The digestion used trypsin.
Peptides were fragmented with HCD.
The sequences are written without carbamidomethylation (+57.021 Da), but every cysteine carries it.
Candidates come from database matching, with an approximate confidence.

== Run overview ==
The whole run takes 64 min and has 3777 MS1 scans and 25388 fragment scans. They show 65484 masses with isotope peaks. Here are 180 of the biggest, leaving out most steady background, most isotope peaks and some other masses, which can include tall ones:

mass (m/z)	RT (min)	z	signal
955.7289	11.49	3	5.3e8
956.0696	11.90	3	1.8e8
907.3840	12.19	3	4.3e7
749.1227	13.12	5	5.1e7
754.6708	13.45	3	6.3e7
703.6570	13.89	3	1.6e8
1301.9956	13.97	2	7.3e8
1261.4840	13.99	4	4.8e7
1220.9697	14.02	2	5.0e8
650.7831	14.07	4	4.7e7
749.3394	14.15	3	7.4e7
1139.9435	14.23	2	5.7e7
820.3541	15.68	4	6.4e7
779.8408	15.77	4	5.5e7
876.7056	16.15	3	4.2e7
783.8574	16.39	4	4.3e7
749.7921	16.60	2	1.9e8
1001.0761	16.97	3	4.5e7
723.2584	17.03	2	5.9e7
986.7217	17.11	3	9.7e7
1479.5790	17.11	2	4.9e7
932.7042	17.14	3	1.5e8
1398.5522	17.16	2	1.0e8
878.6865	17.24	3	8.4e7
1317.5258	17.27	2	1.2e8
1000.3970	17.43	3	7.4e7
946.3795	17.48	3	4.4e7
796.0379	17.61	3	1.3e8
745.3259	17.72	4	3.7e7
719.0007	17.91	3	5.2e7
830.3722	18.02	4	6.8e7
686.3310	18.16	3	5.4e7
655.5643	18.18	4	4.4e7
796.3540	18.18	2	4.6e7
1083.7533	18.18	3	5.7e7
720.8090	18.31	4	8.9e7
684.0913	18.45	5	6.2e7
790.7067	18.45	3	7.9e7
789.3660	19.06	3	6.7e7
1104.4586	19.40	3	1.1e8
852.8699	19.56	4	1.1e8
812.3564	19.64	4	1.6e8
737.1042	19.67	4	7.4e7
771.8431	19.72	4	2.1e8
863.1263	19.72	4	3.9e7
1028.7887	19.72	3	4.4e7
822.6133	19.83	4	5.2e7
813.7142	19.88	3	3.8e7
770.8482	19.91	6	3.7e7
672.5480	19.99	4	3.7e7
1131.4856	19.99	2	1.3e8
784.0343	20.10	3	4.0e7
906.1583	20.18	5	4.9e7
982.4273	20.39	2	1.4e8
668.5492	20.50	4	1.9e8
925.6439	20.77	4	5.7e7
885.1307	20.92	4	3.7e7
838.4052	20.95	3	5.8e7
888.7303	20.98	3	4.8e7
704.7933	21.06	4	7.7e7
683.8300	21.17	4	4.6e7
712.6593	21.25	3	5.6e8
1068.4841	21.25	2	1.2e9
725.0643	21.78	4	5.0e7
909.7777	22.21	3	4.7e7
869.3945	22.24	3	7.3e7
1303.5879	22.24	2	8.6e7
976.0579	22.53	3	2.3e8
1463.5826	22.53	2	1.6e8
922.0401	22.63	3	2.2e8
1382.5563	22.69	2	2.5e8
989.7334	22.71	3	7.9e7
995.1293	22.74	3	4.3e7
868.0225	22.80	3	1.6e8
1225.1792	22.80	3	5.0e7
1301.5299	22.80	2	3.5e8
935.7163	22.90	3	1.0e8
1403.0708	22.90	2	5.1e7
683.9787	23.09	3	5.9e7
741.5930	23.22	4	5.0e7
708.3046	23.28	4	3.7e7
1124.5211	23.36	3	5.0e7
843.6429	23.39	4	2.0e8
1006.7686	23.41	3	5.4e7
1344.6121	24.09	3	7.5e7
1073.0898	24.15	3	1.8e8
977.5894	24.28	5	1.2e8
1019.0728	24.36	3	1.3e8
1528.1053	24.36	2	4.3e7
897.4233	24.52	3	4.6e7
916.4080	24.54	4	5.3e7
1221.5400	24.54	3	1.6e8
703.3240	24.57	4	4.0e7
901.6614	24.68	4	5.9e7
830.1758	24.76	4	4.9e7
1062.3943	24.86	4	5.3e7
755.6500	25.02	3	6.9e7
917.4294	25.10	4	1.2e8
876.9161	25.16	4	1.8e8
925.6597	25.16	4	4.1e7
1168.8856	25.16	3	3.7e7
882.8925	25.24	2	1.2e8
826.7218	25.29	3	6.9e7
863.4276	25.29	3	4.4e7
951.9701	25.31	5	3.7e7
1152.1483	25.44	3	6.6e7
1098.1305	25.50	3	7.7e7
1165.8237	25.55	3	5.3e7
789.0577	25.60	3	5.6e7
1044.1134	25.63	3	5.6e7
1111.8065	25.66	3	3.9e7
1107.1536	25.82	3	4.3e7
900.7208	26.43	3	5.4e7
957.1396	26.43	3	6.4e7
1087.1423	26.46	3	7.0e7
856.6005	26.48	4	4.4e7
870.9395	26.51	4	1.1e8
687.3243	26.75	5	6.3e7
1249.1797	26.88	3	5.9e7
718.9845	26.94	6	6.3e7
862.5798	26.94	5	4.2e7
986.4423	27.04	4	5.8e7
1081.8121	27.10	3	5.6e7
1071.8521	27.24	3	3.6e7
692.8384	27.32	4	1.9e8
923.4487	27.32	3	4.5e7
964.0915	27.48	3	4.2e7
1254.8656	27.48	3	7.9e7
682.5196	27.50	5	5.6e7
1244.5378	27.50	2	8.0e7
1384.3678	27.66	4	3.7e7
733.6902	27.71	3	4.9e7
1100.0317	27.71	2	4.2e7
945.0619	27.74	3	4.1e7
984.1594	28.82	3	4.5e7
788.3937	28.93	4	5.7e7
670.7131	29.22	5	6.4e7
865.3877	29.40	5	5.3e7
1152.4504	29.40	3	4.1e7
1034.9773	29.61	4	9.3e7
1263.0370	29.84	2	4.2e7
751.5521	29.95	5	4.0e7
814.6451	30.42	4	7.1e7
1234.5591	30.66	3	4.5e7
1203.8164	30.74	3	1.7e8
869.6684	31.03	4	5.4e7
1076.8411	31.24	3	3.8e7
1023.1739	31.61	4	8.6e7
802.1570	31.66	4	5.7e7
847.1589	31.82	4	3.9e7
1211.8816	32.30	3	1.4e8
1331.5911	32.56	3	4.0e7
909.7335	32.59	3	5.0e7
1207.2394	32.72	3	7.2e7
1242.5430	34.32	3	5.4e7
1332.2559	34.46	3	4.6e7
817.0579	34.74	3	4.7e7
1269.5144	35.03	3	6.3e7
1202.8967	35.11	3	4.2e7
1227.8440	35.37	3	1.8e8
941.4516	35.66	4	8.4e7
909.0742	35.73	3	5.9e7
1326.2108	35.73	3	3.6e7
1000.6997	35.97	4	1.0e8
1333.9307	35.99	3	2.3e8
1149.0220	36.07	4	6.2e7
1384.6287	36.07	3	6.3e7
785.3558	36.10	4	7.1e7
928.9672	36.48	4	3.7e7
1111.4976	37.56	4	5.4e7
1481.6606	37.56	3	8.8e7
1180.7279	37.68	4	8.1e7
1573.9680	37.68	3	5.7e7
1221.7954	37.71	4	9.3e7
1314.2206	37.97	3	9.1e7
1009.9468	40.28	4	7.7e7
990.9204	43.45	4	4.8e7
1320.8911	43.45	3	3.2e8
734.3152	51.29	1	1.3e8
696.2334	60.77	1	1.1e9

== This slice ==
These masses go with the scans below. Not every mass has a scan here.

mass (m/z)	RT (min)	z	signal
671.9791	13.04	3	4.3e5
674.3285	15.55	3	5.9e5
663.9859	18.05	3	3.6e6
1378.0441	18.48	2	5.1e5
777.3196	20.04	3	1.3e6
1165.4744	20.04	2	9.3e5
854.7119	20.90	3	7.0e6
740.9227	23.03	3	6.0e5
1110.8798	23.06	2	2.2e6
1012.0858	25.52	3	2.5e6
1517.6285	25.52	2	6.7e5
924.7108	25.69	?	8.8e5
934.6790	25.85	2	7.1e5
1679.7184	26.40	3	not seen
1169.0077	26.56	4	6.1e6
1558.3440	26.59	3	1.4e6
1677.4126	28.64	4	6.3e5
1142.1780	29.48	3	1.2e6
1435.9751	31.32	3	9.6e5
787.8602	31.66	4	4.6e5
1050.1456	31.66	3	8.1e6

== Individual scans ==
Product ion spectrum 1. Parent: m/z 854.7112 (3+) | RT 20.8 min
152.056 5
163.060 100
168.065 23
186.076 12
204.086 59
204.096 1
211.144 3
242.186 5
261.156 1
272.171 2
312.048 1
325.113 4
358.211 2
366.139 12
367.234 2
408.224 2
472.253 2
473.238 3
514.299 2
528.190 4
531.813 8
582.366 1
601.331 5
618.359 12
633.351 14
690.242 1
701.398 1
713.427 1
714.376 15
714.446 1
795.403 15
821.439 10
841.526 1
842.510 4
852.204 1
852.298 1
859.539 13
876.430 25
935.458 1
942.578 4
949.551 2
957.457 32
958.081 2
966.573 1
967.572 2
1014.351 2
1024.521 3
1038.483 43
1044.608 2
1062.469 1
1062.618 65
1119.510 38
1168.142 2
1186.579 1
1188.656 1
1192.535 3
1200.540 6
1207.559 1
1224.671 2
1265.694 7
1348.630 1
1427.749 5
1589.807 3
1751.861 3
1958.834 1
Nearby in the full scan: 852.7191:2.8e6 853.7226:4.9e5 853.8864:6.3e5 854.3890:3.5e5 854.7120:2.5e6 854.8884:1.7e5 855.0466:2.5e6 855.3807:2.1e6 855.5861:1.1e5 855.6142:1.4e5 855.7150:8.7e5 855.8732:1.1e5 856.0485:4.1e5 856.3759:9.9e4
Best hit: LKPLFN(HexNAc2Hex8)K
Probability correct: 90%
Explained peaks:
HexNAc-2H2O oxonium 168.065
HexNAc-H2O oxonium 186.076
HexNAc oxonium 204.086
int(PL) 211.144
b(2) 242.186
y(2) 261.156
int(PLF) 358.211
HexHexNAc oxonium 366.139
y(3) 408.224
int(PLFN) 472.253
Hex2HexNAc oxonium 528.190
Y1++ 531.813
b(5)-NH3 582.366
y(5)-NH3 601.331
y(5) 618.359
Y2++ 633.351
b(6) 713.427
Y3++ 714.376
Y4++ 795.403
Y0 859.539
Y5++ 876.430
Y1 1062.618
Y2 1265.694
Y3 1427.749
Y4 1589.807
Y5 1751.861

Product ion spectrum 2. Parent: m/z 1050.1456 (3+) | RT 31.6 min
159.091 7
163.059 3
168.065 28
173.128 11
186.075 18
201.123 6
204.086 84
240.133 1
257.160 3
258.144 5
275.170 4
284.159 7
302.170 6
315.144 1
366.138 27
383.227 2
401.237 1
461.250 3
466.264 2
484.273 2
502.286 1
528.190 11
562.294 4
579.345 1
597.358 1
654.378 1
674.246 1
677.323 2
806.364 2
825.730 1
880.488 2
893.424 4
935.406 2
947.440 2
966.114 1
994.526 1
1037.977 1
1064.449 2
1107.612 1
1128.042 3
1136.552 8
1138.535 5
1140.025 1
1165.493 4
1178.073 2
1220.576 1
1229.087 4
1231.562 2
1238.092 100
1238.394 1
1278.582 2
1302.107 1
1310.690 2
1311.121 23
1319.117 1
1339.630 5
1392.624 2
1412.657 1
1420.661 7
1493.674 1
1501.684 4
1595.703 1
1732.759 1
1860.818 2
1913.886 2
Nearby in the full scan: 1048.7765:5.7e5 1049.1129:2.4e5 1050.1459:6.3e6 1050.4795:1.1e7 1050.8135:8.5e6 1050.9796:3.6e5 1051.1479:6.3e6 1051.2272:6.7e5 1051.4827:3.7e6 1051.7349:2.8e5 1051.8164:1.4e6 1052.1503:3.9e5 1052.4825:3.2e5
Best hit: SITVTLGAHN(HexNAc2Hex2Fuc1)ITEEEDTWQK
Probability correct: 90%
Explained peaks:
imm(W) 159.091
HexNAc-2H2O oxonium 168.065
a(2) 173.128
HexNAc-H2O oxonium 186.075
b(2) 201.123
HexNAc oxonium 204.086
y(2)-H2O 257.160
y(2)-NH3 258.144
y(2) 275.170
b(3)-H2O 284.159
b(3) 302.170
int(WQ) 315.144
HexHexNAc oxonium 366.138
b(4)-H2O 383.227
b(4) 401.237
y(3) 461.250
b(5)-H2O 484.273
b(5) 502.286
Hex2HexNAc oxonium 528.190
y(4) 562.294
b(6)-H2O 597.358
b(7)-H2O 654.378
y(5) 677.323
y(6) 806.364
Y1+++ 825.730
b(9) 880.488
Y2+++ 893.424
y(7) 935.406
Y3+++ 947.440
b(10) 994.526
y(8) 1064.449
b(11) 1107.612
Y0++ 1136.552
y(9) 1165.493
Y1++ 1238.092
y(10) 1278.582
Y1+Fuc++ 1311.121
Y2++ 1339.630
y(11) 1392.624
Y2+Fuc++ 1412.657
Y3++ 1420.661
Y4++ 1501.684

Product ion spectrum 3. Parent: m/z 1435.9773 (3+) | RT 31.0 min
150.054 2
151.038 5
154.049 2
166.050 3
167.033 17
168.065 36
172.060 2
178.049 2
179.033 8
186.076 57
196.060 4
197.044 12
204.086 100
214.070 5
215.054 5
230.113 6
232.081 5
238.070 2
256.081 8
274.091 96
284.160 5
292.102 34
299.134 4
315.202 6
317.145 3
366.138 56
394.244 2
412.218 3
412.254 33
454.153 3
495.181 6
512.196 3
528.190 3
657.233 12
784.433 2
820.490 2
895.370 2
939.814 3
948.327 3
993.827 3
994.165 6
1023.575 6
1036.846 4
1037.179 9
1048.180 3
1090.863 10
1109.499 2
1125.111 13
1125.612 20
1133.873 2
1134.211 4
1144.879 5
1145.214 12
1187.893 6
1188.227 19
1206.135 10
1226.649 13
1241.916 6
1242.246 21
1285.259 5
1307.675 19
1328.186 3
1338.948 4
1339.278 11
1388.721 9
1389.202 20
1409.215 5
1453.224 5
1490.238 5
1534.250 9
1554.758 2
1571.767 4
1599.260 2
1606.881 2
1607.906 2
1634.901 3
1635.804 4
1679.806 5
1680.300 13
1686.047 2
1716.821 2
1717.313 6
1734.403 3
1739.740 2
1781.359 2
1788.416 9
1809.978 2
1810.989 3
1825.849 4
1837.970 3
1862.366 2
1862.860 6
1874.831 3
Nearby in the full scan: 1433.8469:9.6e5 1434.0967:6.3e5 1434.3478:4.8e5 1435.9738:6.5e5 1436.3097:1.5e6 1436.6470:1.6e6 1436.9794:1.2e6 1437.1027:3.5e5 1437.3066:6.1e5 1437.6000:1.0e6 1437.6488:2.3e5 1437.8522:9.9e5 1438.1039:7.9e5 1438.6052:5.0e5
Best hit: unknown

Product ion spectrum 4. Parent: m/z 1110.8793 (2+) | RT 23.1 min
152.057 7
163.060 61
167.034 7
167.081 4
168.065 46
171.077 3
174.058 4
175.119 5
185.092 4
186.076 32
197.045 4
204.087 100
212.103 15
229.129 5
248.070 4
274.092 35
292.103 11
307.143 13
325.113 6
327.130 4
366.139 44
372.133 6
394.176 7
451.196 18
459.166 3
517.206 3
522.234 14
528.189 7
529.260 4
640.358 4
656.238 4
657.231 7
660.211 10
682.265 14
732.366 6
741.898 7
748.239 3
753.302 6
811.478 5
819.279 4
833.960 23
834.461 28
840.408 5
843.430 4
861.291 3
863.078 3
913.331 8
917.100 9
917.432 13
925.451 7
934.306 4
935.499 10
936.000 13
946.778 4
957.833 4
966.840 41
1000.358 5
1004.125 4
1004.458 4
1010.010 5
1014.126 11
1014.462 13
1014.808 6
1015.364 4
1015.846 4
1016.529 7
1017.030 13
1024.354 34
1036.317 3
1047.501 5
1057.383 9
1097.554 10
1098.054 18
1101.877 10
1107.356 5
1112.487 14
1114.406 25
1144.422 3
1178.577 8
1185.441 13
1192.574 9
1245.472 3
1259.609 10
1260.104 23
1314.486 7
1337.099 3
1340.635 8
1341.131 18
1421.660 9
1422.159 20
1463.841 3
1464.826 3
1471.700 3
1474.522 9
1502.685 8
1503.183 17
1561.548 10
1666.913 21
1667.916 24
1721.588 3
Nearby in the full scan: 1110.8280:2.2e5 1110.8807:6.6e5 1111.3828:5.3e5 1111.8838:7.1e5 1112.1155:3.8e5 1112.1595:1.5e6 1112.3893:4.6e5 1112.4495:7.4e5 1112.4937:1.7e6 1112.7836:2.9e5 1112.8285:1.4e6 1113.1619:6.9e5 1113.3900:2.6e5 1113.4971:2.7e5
Best hit: (ac)-MDPNCSCEAGGSCACAGSCK
Probability correct: 99%
Explained peaks:
b(1) 174.058
y(2) 307.143
int(DPN) 327.130
int(PNC) 372.133
y(3) 394.176
y(4) 451.196
int(PNCS) 459.166
y(5) 522.234
b(5) 660.211
y(6) 682.265
int(PNCSCE) 748.239
y(7) 753.302
y(16)++ 861.291
y(8) 913.331
y(18)-H2O++ 957.833
y(18)++ 966.840
y(9) 1000.358
y(19)-NH3++ 1015.846
y(19)++ 1024.354
b(8) 1036.317
y(10) 1057.383
parent-H2O++ 1101.877
b(9) 1107.356
y(11) 1114.406
y(12) 1185.441
y(13) 1314.486
y(14) 1474.522
y(15) 1561.548
y(16) 1721.588

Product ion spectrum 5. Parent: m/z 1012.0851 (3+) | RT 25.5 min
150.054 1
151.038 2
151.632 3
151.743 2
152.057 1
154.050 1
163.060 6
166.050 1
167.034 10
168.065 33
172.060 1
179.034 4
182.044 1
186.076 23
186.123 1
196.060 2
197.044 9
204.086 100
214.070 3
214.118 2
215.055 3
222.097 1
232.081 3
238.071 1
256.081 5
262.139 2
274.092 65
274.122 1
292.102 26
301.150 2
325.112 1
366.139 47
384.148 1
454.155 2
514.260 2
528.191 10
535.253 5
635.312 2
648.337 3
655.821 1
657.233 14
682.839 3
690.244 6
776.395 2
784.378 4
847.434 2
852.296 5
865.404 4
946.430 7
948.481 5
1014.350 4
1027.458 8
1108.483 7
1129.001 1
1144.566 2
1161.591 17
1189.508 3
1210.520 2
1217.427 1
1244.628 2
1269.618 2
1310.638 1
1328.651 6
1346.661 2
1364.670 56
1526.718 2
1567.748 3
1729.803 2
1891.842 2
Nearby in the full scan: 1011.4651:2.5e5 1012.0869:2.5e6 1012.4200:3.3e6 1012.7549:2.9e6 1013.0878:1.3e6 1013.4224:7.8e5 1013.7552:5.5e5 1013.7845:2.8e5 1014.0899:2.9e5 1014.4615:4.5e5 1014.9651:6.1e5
Best hit: N(HexNAc3Hex6NeuAc1)VTAQICIDK
Probability correct: 90%
Explained peaks:
HexNAc-2H2O oxonium 168.065
HexNAc-H2O oxonium 186.076
a(2) 186.123
HexNAc oxonium 204.086
b(2) 214.118
y(2) 262.139
NeuAc-H2O oxonium 274.092
int(IC) 274.122
NeuAc oxonium 292.102
int(TAQ) 301.150
HexHexNAc oxonium 366.139
b(5) 514.260
Hex2HexNAc oxonium 528.191
y(4) 535.253
y(5) 648.337
HexHexNAcNeuAc oxonium 657.233
Y1++ 682.839
y(6) 776.395
Y2++ 784.378
y(7) 847.434
Y3++ 865.404
Y4++ 946.430
y(8) 948.481
Y5++ 1027.458
Y0 1161.591
Y1 1364.670
Y2 1567.748
Y3 1729.803
Y4 1891.842

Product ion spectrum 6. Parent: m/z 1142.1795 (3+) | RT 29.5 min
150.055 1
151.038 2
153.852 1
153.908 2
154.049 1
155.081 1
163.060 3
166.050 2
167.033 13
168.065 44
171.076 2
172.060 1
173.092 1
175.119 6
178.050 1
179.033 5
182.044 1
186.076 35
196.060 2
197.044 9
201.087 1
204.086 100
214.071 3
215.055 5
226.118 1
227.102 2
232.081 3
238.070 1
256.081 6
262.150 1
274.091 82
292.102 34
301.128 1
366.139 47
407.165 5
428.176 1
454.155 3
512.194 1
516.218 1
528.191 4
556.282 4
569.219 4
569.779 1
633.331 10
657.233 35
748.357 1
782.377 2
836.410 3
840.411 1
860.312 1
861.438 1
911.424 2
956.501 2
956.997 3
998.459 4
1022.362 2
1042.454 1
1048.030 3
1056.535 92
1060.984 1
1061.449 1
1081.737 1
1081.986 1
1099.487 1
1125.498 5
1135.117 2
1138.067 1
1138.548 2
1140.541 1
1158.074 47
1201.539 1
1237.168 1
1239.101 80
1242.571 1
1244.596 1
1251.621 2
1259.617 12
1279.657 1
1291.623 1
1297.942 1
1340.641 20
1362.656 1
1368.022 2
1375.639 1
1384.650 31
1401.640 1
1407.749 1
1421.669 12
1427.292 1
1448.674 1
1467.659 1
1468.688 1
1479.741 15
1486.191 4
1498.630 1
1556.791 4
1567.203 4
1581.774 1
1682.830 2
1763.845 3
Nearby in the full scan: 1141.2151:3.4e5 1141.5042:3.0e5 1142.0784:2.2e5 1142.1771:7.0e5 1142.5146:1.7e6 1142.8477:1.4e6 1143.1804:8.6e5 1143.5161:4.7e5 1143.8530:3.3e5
Best hit: AEAGARPEENLILDAQATSR plus O-linked sugar of composition HexNAc2Hex2NeuAc2 (+1312.455 Da), site not determined
Probability correct: 90%
Explained peaks:
HexNAc-2H2O oxonium 168.065
a(2) 173.092
y(1) 175.119
HexNAc-H2O oxonium 186.076
b(2) 201.087
HexNAc oxonium 204.086
int(PE) 227.102
y(2) 262.150
NeuAc-H2O oxonium 274.091
NeuAc oxonium 292.102
HexHexNAc oxonium 366.139
Hex2HexNAc oxonium 528.191
b(6) 556.282
b(11)++ 569.779
y(6) 633.331
HexHexNAcNeuAc oxonium 657.233
y(7) 748.357
b(8) 782.377
y(8) 861.438
b(9) 911.424
y(18)++ 956.501
y(18)++ isotope 956.997
Y0++ 1056.535
b(11) 1138.548
Y1++ 1158.074
b(12) 1251.621
b(14) 1479.741
y(14) 1556.791

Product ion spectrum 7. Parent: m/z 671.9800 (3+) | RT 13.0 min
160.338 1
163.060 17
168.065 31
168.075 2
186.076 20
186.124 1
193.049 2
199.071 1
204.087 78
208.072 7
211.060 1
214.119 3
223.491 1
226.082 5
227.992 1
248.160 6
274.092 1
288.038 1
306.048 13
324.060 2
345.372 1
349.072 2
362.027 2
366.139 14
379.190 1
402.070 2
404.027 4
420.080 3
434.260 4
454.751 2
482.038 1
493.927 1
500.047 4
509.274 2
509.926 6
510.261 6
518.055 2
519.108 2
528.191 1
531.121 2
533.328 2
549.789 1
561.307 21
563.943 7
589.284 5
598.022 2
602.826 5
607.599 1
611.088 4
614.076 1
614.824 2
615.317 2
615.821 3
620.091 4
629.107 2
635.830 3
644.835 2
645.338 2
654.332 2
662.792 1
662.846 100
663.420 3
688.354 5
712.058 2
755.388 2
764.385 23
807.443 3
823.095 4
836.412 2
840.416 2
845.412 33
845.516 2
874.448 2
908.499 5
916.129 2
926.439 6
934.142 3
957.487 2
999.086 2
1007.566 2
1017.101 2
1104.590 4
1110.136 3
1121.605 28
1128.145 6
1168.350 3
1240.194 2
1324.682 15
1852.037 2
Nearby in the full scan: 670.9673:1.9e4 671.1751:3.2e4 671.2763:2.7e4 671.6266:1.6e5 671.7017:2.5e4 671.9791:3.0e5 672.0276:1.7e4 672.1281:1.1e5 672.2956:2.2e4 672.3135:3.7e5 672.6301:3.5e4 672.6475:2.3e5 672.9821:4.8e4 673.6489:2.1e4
Best hit: N(HexNAc2Hex3)VTHHVSVTK
Probability correct: 90%
Explained peaks:
HexNAc-2H2O oxonium 168.065
HexNAc-H2O oxonium 186.076
a(2) 186.124
HexNAc oxonium 204.087
b(2) 214.119
y(2) 248.160
HexHexNAc oxonium 366.139
b(7)-H2O++ 379.190
y(4) 434.260
y(8)++ 454.751
Y2+++ 509.926
Y2+++ isotope 510.261
Hex2HexNAc oxonium 528.191
y(5) 533.328
Y0++ 561.307
Y3+++ 563.943
b(5) 589.284
Y1++ 662.846
b(6) 688.354
Y2++ 764.385
y(7) 807.443
Y3++ 845.412
b(8) 874.448
y(8) 908.499
Y4++ 926.439
b(9)-H2O 957.487
y(9) 1007.566
Y0 1121.605
Y1 1324.682

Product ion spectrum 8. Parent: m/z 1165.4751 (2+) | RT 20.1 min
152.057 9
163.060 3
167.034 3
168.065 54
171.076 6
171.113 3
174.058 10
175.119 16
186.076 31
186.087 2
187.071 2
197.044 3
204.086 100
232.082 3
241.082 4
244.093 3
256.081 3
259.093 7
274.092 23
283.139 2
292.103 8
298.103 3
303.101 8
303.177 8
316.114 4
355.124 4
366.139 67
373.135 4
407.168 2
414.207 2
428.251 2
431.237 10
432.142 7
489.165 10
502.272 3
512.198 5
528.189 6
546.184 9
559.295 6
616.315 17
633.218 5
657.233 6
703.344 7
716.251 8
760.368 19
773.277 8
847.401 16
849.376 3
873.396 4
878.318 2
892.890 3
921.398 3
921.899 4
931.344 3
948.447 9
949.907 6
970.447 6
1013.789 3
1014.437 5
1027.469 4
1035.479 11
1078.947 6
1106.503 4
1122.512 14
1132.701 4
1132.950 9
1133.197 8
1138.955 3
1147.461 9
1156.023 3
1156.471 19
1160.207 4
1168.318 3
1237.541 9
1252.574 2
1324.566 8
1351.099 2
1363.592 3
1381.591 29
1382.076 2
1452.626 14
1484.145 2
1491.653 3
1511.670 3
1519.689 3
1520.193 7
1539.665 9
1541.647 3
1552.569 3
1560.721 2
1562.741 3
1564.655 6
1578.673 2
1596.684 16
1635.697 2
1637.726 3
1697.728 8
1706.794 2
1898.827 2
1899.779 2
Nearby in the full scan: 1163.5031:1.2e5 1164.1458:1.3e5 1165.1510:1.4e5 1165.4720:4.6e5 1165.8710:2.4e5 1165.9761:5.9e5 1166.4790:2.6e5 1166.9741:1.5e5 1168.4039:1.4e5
Best hit: (ac)-MEEGGSTGSAGSDSSTSGSGGAQQR
Probability correct: 99%
Explained peaks:
b(1) 174.058
y(1) 175.119
int(GGA) 186.087
int(EG) 187.071
int(EE-H2O) 241.082
int(EGG) 244.093
int(EE) 259.093
int(EEG-H2O) 298.103
b(2) 303.101
y(2) 303.177
int(EEG) 316.114
int(EEGG) 373.135
y(3)-NH3 414.207
y(3) 431.237
b(3) 432.142
b(4) 489.165
y(4) 502.272
b(5) 546.184
y(5) 559.295
y(6) 616.315
b(6) 633.218
y(7) 703.344
b(7)-H2O 716.251
y(8) 760.368
b(8)-H2O 773.277
y(9) 847.401
y(19)++ 849.376
b(9) 878.318
y(20)++ 892.890
y(21)++ 921.398
y(21)++ isotope 921.899
b(10)-H2O 931.344
y(10) 948.447
y(22)++ 949.907
y(23)++ 1014.437
y(11) 1035.479
y(24)++ 1078.947
y(12) 1122.512
parent-H2O++ 1156.471
y(13) 1237.541
y(14) 1324.566
y(15)-H2O 1363.592
y(15) 1381.591
y(16) 1452.626
y(17) 1539.665
b(17)-H2O 1552.569
y(18)-H2O 1578.673
y(18) 1596.684
y(19) 1697.728

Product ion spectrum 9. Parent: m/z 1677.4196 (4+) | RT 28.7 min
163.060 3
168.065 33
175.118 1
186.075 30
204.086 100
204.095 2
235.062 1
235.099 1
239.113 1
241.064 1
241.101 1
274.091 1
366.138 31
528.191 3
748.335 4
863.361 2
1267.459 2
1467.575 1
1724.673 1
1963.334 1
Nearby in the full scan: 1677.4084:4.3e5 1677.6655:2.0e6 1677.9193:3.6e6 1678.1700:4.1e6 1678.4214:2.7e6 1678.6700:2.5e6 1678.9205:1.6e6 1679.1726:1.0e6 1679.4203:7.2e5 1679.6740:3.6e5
Best hit: not identified

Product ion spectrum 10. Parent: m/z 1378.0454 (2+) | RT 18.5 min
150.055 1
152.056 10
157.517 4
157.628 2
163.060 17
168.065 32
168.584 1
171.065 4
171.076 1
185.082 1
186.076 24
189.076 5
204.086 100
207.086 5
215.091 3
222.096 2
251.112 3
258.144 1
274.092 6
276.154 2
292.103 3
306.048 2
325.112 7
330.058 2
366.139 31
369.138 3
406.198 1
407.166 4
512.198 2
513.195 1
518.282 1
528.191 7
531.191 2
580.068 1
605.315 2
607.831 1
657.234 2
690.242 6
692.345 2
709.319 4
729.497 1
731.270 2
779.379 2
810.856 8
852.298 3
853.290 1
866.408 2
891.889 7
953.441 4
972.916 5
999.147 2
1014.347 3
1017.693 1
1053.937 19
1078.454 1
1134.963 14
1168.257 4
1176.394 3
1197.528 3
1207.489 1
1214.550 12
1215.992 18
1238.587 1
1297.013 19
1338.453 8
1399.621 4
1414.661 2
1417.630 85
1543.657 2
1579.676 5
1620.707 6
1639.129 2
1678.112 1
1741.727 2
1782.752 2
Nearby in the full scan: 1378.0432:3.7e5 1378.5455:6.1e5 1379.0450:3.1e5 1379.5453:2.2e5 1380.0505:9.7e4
Best hit: FNSSSSSLEEK carrying about 1541 Da of N-glycan of unsettled composition
Probability correct: 90%
Explained peaks:
HexNAc-2H2O oxonium 168.065
HexNAc-H2O oxonium 186.076
HexNAc oxonium 204.086
y(2)-H2O 258.144
y(2) 276.154
HexHexNAc oxonium 366.139
y(4) 518.282
Hex2HexNAc oxonium 528.191
y(5) 605.315
y(6) 692.345
Y1++ 709.319
y(7) 779.379
Y2++ 810.856
y(8) 866.408
Y3++ 891.889
y(9) 953.441
Y4++ 972.916
Y5++ 1053.937
Y0 1214.550
Y1 1417.630
Y2 1620.707
Y3 1782.752

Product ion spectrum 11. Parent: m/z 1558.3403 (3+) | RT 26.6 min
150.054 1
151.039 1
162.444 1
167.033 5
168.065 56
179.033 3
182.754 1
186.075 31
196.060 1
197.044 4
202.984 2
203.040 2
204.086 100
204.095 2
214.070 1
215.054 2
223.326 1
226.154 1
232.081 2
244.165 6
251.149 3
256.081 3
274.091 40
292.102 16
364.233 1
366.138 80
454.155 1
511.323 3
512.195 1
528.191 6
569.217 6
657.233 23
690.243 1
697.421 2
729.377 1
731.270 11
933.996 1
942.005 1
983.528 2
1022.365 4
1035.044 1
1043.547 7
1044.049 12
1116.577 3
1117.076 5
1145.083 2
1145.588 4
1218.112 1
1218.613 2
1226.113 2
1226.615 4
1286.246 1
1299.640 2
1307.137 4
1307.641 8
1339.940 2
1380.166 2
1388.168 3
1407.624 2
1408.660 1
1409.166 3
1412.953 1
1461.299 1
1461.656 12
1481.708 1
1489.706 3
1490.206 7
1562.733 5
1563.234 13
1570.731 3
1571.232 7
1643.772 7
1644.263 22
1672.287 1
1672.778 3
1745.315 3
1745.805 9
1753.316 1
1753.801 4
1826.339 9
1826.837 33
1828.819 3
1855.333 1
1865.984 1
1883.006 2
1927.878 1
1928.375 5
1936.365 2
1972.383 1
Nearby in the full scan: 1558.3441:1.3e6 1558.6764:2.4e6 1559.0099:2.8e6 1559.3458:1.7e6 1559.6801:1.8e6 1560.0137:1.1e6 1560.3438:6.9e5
Best hit: LHINHNN(HexNAc6Hex7Fuc1NeuAc1)LTESVGPLPK
Probability correct: 90%
Explained peaks:
HexNAc-2H2O oxonium 168.065
HexNAc-H2O oxonium 186.075
HexNAc oxonium 204.086
y(2)-H2O 226.154
y(2) 244.165
b(2) 251.149
NeuAc-H2O oxonium 274.091
NeuAc oxonium 292.102
b(3) 364.233
HexHexNAc oxonium 366.138
y(5) 511.323
HexHexNAcFuc oxonium 512.195
Hex2HexNAc oxonium 528.191
HexHexNAcNeuAc oxonium 657.233
y(7) 697.421
b(6) 729.377
Y0++ 942.005
Y1++ 1043.547
Y1++ isotope 1044.049
Y1+Fuc++ 1116.577
Y1+Fuc++ isotope 1117.076
Y2++ 1145.083
Y2++ isotope 1145.588
Y2+Fuc++ 1218.112
Y2+Fuc++ isotope 1218.613
Y3++ 1226.113
Y3++ isotope 1226.615
Y4++ 1307.137
Y4++ isotope 1307.641
Y5++ 1388.168
Y0 1883.006

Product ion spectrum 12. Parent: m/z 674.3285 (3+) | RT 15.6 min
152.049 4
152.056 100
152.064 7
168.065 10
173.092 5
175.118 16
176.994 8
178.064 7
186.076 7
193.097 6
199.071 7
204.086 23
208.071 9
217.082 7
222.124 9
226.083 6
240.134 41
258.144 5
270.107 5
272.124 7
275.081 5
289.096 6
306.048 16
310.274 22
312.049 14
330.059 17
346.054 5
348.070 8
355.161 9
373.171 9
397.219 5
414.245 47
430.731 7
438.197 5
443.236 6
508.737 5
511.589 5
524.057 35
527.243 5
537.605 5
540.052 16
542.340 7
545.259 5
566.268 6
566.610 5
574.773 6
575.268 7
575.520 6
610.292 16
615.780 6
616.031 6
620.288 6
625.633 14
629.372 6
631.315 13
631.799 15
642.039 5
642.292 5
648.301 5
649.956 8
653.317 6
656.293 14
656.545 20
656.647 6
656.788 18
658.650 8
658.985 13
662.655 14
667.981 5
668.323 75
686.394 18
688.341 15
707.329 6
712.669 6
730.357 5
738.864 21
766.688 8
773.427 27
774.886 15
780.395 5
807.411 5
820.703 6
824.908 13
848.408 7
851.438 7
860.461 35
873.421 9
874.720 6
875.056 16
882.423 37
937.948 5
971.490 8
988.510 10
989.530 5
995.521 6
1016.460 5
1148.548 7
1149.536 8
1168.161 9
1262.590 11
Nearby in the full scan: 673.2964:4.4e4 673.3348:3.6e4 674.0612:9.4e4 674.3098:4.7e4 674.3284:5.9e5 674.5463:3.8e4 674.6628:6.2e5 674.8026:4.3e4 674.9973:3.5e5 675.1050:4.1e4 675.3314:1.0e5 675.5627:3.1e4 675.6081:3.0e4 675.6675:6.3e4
Best hit: EKDTATLNCQSSGSKPAAR
Probability correct: 99%
Explained peaks:
int(TA) 173.092
y(1) 175.118
int(DT-H2O) 199.071
int(DT) 217.082
b(2)-H2O 240.134
b(2) 258.144
int(NC) 275.081
int(CQ) 289.096
b(3)-H2O 355.161
b(3) 373.171
y(4)-NH3 397.219
y(4) 414.245
y(9)++ 430.731
b(5)-H2O 527.243
y(5) 542.340
b(5) 545.259
y(11)-NH3++ 566.268
y(11)++ 574.773
b(11)-H2O++ 615.780
y(6) 629.372
y(18)+++ 631.315
y(12)++ 631.799
parent-H2O+++ 668.323
y(7) 686.394
y(13)++ 688.341
y(14)-NH3++ 730.357
y(14)++ 738.864
y(8) 773.427
y(16)++ 824.908
y(9) 860.461
b(8) 873.421
y(17)++ 882.423
y(18)-NH3++ 937.948
y(10)-NH3 971.490
y(10) 988.510
y(11) 1148.548
y(12) 1262.590

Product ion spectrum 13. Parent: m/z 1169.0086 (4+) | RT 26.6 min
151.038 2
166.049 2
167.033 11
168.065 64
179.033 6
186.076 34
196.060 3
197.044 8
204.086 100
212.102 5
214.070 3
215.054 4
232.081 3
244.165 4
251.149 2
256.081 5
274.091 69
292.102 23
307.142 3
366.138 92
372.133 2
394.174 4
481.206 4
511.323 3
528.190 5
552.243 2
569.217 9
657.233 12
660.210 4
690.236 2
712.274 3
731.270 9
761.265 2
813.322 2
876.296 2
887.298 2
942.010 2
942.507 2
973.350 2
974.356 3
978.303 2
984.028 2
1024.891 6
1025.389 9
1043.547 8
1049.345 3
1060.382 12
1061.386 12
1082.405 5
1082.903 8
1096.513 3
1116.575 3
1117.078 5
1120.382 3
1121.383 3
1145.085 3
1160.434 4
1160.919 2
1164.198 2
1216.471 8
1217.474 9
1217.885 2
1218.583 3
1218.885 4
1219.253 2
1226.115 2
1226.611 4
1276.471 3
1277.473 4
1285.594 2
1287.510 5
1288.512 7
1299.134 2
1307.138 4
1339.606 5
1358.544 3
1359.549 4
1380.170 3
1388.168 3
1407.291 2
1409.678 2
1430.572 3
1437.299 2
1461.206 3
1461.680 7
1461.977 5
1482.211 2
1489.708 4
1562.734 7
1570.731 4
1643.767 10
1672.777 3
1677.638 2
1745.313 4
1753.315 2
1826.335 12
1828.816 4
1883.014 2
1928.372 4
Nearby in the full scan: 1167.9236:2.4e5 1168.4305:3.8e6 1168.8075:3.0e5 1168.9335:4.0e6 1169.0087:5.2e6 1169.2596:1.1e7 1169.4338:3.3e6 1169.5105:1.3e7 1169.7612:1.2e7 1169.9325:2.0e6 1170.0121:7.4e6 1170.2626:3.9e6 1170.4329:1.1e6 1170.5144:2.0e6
Best hit: no confident match

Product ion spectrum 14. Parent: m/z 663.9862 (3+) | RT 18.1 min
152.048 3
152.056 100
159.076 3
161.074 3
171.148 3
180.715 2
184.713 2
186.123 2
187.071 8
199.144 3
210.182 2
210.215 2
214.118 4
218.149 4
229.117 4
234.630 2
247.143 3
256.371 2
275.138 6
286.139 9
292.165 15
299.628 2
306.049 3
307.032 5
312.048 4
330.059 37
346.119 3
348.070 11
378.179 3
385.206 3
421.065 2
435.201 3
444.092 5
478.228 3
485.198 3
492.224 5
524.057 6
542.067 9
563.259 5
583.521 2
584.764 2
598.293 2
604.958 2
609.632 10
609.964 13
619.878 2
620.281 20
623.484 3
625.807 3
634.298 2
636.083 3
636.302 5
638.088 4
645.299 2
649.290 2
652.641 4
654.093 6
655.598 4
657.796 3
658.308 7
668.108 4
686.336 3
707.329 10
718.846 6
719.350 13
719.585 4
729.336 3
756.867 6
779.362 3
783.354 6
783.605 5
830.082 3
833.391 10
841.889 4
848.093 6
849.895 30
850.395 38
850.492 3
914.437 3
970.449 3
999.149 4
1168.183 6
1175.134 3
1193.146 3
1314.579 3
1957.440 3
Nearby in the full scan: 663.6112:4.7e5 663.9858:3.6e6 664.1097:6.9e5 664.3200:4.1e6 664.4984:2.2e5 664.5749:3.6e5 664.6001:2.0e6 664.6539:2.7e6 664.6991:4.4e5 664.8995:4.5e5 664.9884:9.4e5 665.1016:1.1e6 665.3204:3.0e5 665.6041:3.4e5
Best hit: YKGEVVENTHNVGAGGCAK
Probability correct: 99%
Explained peaks:
y(2) 218.149
b(2)-NH3 275.138
int(GEV) 286.139
b(2) 292.165
int(AGGC) 346.119
y(3) 378.179
int(GEVV) 385.206
y(4) 435.201
b(4) 478.228
y(5) 492.224
y(6) 563.259
y(12)-NH3++ 584.764
y(18)+++ 609.632
y(18)+++ isotope 609.964
y(7) 620.281
b(11)++ 636.302
y(13)++ 657.796
parent-NH3+++ 658.308
y(14)++ 707.329
y(8) 719.350
y(15)++ 756.867
y(9) 833.391
y(17)++ 849.895
y(17)++ isotope 850.395
y(10) 970.449
y(13) 1314.579

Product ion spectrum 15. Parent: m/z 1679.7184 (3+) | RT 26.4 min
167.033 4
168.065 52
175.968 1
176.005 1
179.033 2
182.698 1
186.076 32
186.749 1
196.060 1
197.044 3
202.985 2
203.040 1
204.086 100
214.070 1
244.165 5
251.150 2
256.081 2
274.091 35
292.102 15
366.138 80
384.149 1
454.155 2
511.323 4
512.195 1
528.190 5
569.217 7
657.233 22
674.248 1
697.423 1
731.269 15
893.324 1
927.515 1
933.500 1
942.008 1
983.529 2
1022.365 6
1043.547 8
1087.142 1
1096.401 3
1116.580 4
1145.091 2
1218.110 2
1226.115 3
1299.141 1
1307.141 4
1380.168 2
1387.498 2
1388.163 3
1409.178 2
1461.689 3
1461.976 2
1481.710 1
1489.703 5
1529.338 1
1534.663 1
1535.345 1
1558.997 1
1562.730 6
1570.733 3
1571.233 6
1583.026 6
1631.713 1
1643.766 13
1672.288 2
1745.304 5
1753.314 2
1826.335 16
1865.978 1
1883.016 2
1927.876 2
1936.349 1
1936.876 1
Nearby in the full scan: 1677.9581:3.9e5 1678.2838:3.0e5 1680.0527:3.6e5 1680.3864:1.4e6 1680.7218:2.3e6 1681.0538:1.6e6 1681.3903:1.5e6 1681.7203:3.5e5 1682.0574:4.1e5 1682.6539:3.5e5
Best hit: LHINHNNLTESVGPLPK plus an N-glycan near 3153 Da; its composition is open, taking the precursor as the M+1 isotope peak
Probability correct: 90%
Explained peaks:
HexNAc-2H2O oxonium 168.065
HexNAc-H2O oxonium 186.076
HexNAc oxonium 204.086
y(2) 244.165
b(2) 251.150
NeuAc-H2O oxonium 274.091
NeuAc oxonium 292.102
HexHexNAc oxonium 366.138
y(5) 511.323
HexHexNAcFuc oxonium 512.195
Hex2HexNAc oxonium 528.190
HexHexNAcNeuAc oxonium 657.233
y(7) 697.423
y(9) 927.515
Y0++ 942.008
Y1++ 1043.547
Y1+Fuc++ 1116.580
Y2++ 1145.091
Y2+Fuc++ 1218.110
Y3++ 1226.115
Y4++ 1307.141
Y5++ 1388.163
Y0 1883.016

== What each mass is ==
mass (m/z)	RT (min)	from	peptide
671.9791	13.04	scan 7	N(HexNAc2Hex3)VTHHVSVTK
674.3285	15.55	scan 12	EKDTATLNCQSSGSKPAAR
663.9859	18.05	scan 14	YKGEVVENTHNVGAGGCAK
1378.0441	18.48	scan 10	FNSSSSSLEEK, glycosylated (about 1541 Da of glycan, composition uncertain)
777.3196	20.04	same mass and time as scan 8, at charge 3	(ac)-MEEGGSTGSAGSDSSTSGSGGAQQR
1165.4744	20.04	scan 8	(ac)-MEEGGSTGSAGSDSSTSGSGGAQQR
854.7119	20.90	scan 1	LKPLFN(HexNAc2Hex8)K
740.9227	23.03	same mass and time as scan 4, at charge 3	(ac)-MDPNCSCEAGGSCACAGSCK
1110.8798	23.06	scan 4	(ac)-MDPNCSCEAGGSCACAGSCK
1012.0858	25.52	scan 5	N(HexNAc3Hex6NeuAc1)VTAQICIDK
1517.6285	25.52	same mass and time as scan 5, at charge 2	N(HexNAc3Hex6NeuAc1)VTAQICIDK
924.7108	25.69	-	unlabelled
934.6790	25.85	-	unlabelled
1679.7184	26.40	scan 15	LHINHNNLTESVGPLPK carrying about 3153 Da of N-glycan of unsettled composition, taking the precursor as the M+1 isotope peak
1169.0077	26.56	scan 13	unlabelled
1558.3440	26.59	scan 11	LHINHNN(HexNAc6Hex7Fuc1NeuAc1)LTESVGPLPK
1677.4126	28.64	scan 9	unlabelled
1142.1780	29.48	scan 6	AEAGARPEENLILDAQATSR + O-linked sugar of composition HexNAc2Hex2NeuAc2 (+1312.455 Da) (site open)
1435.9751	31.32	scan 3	unlabelled
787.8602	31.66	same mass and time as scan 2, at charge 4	SITVTLGAHN(HexNAc2Hex2Fuc1)ITEEEDTWQK
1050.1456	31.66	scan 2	SITVTLGAHN(HexNAc2Hex2Fuc1)ITEEEDTWQK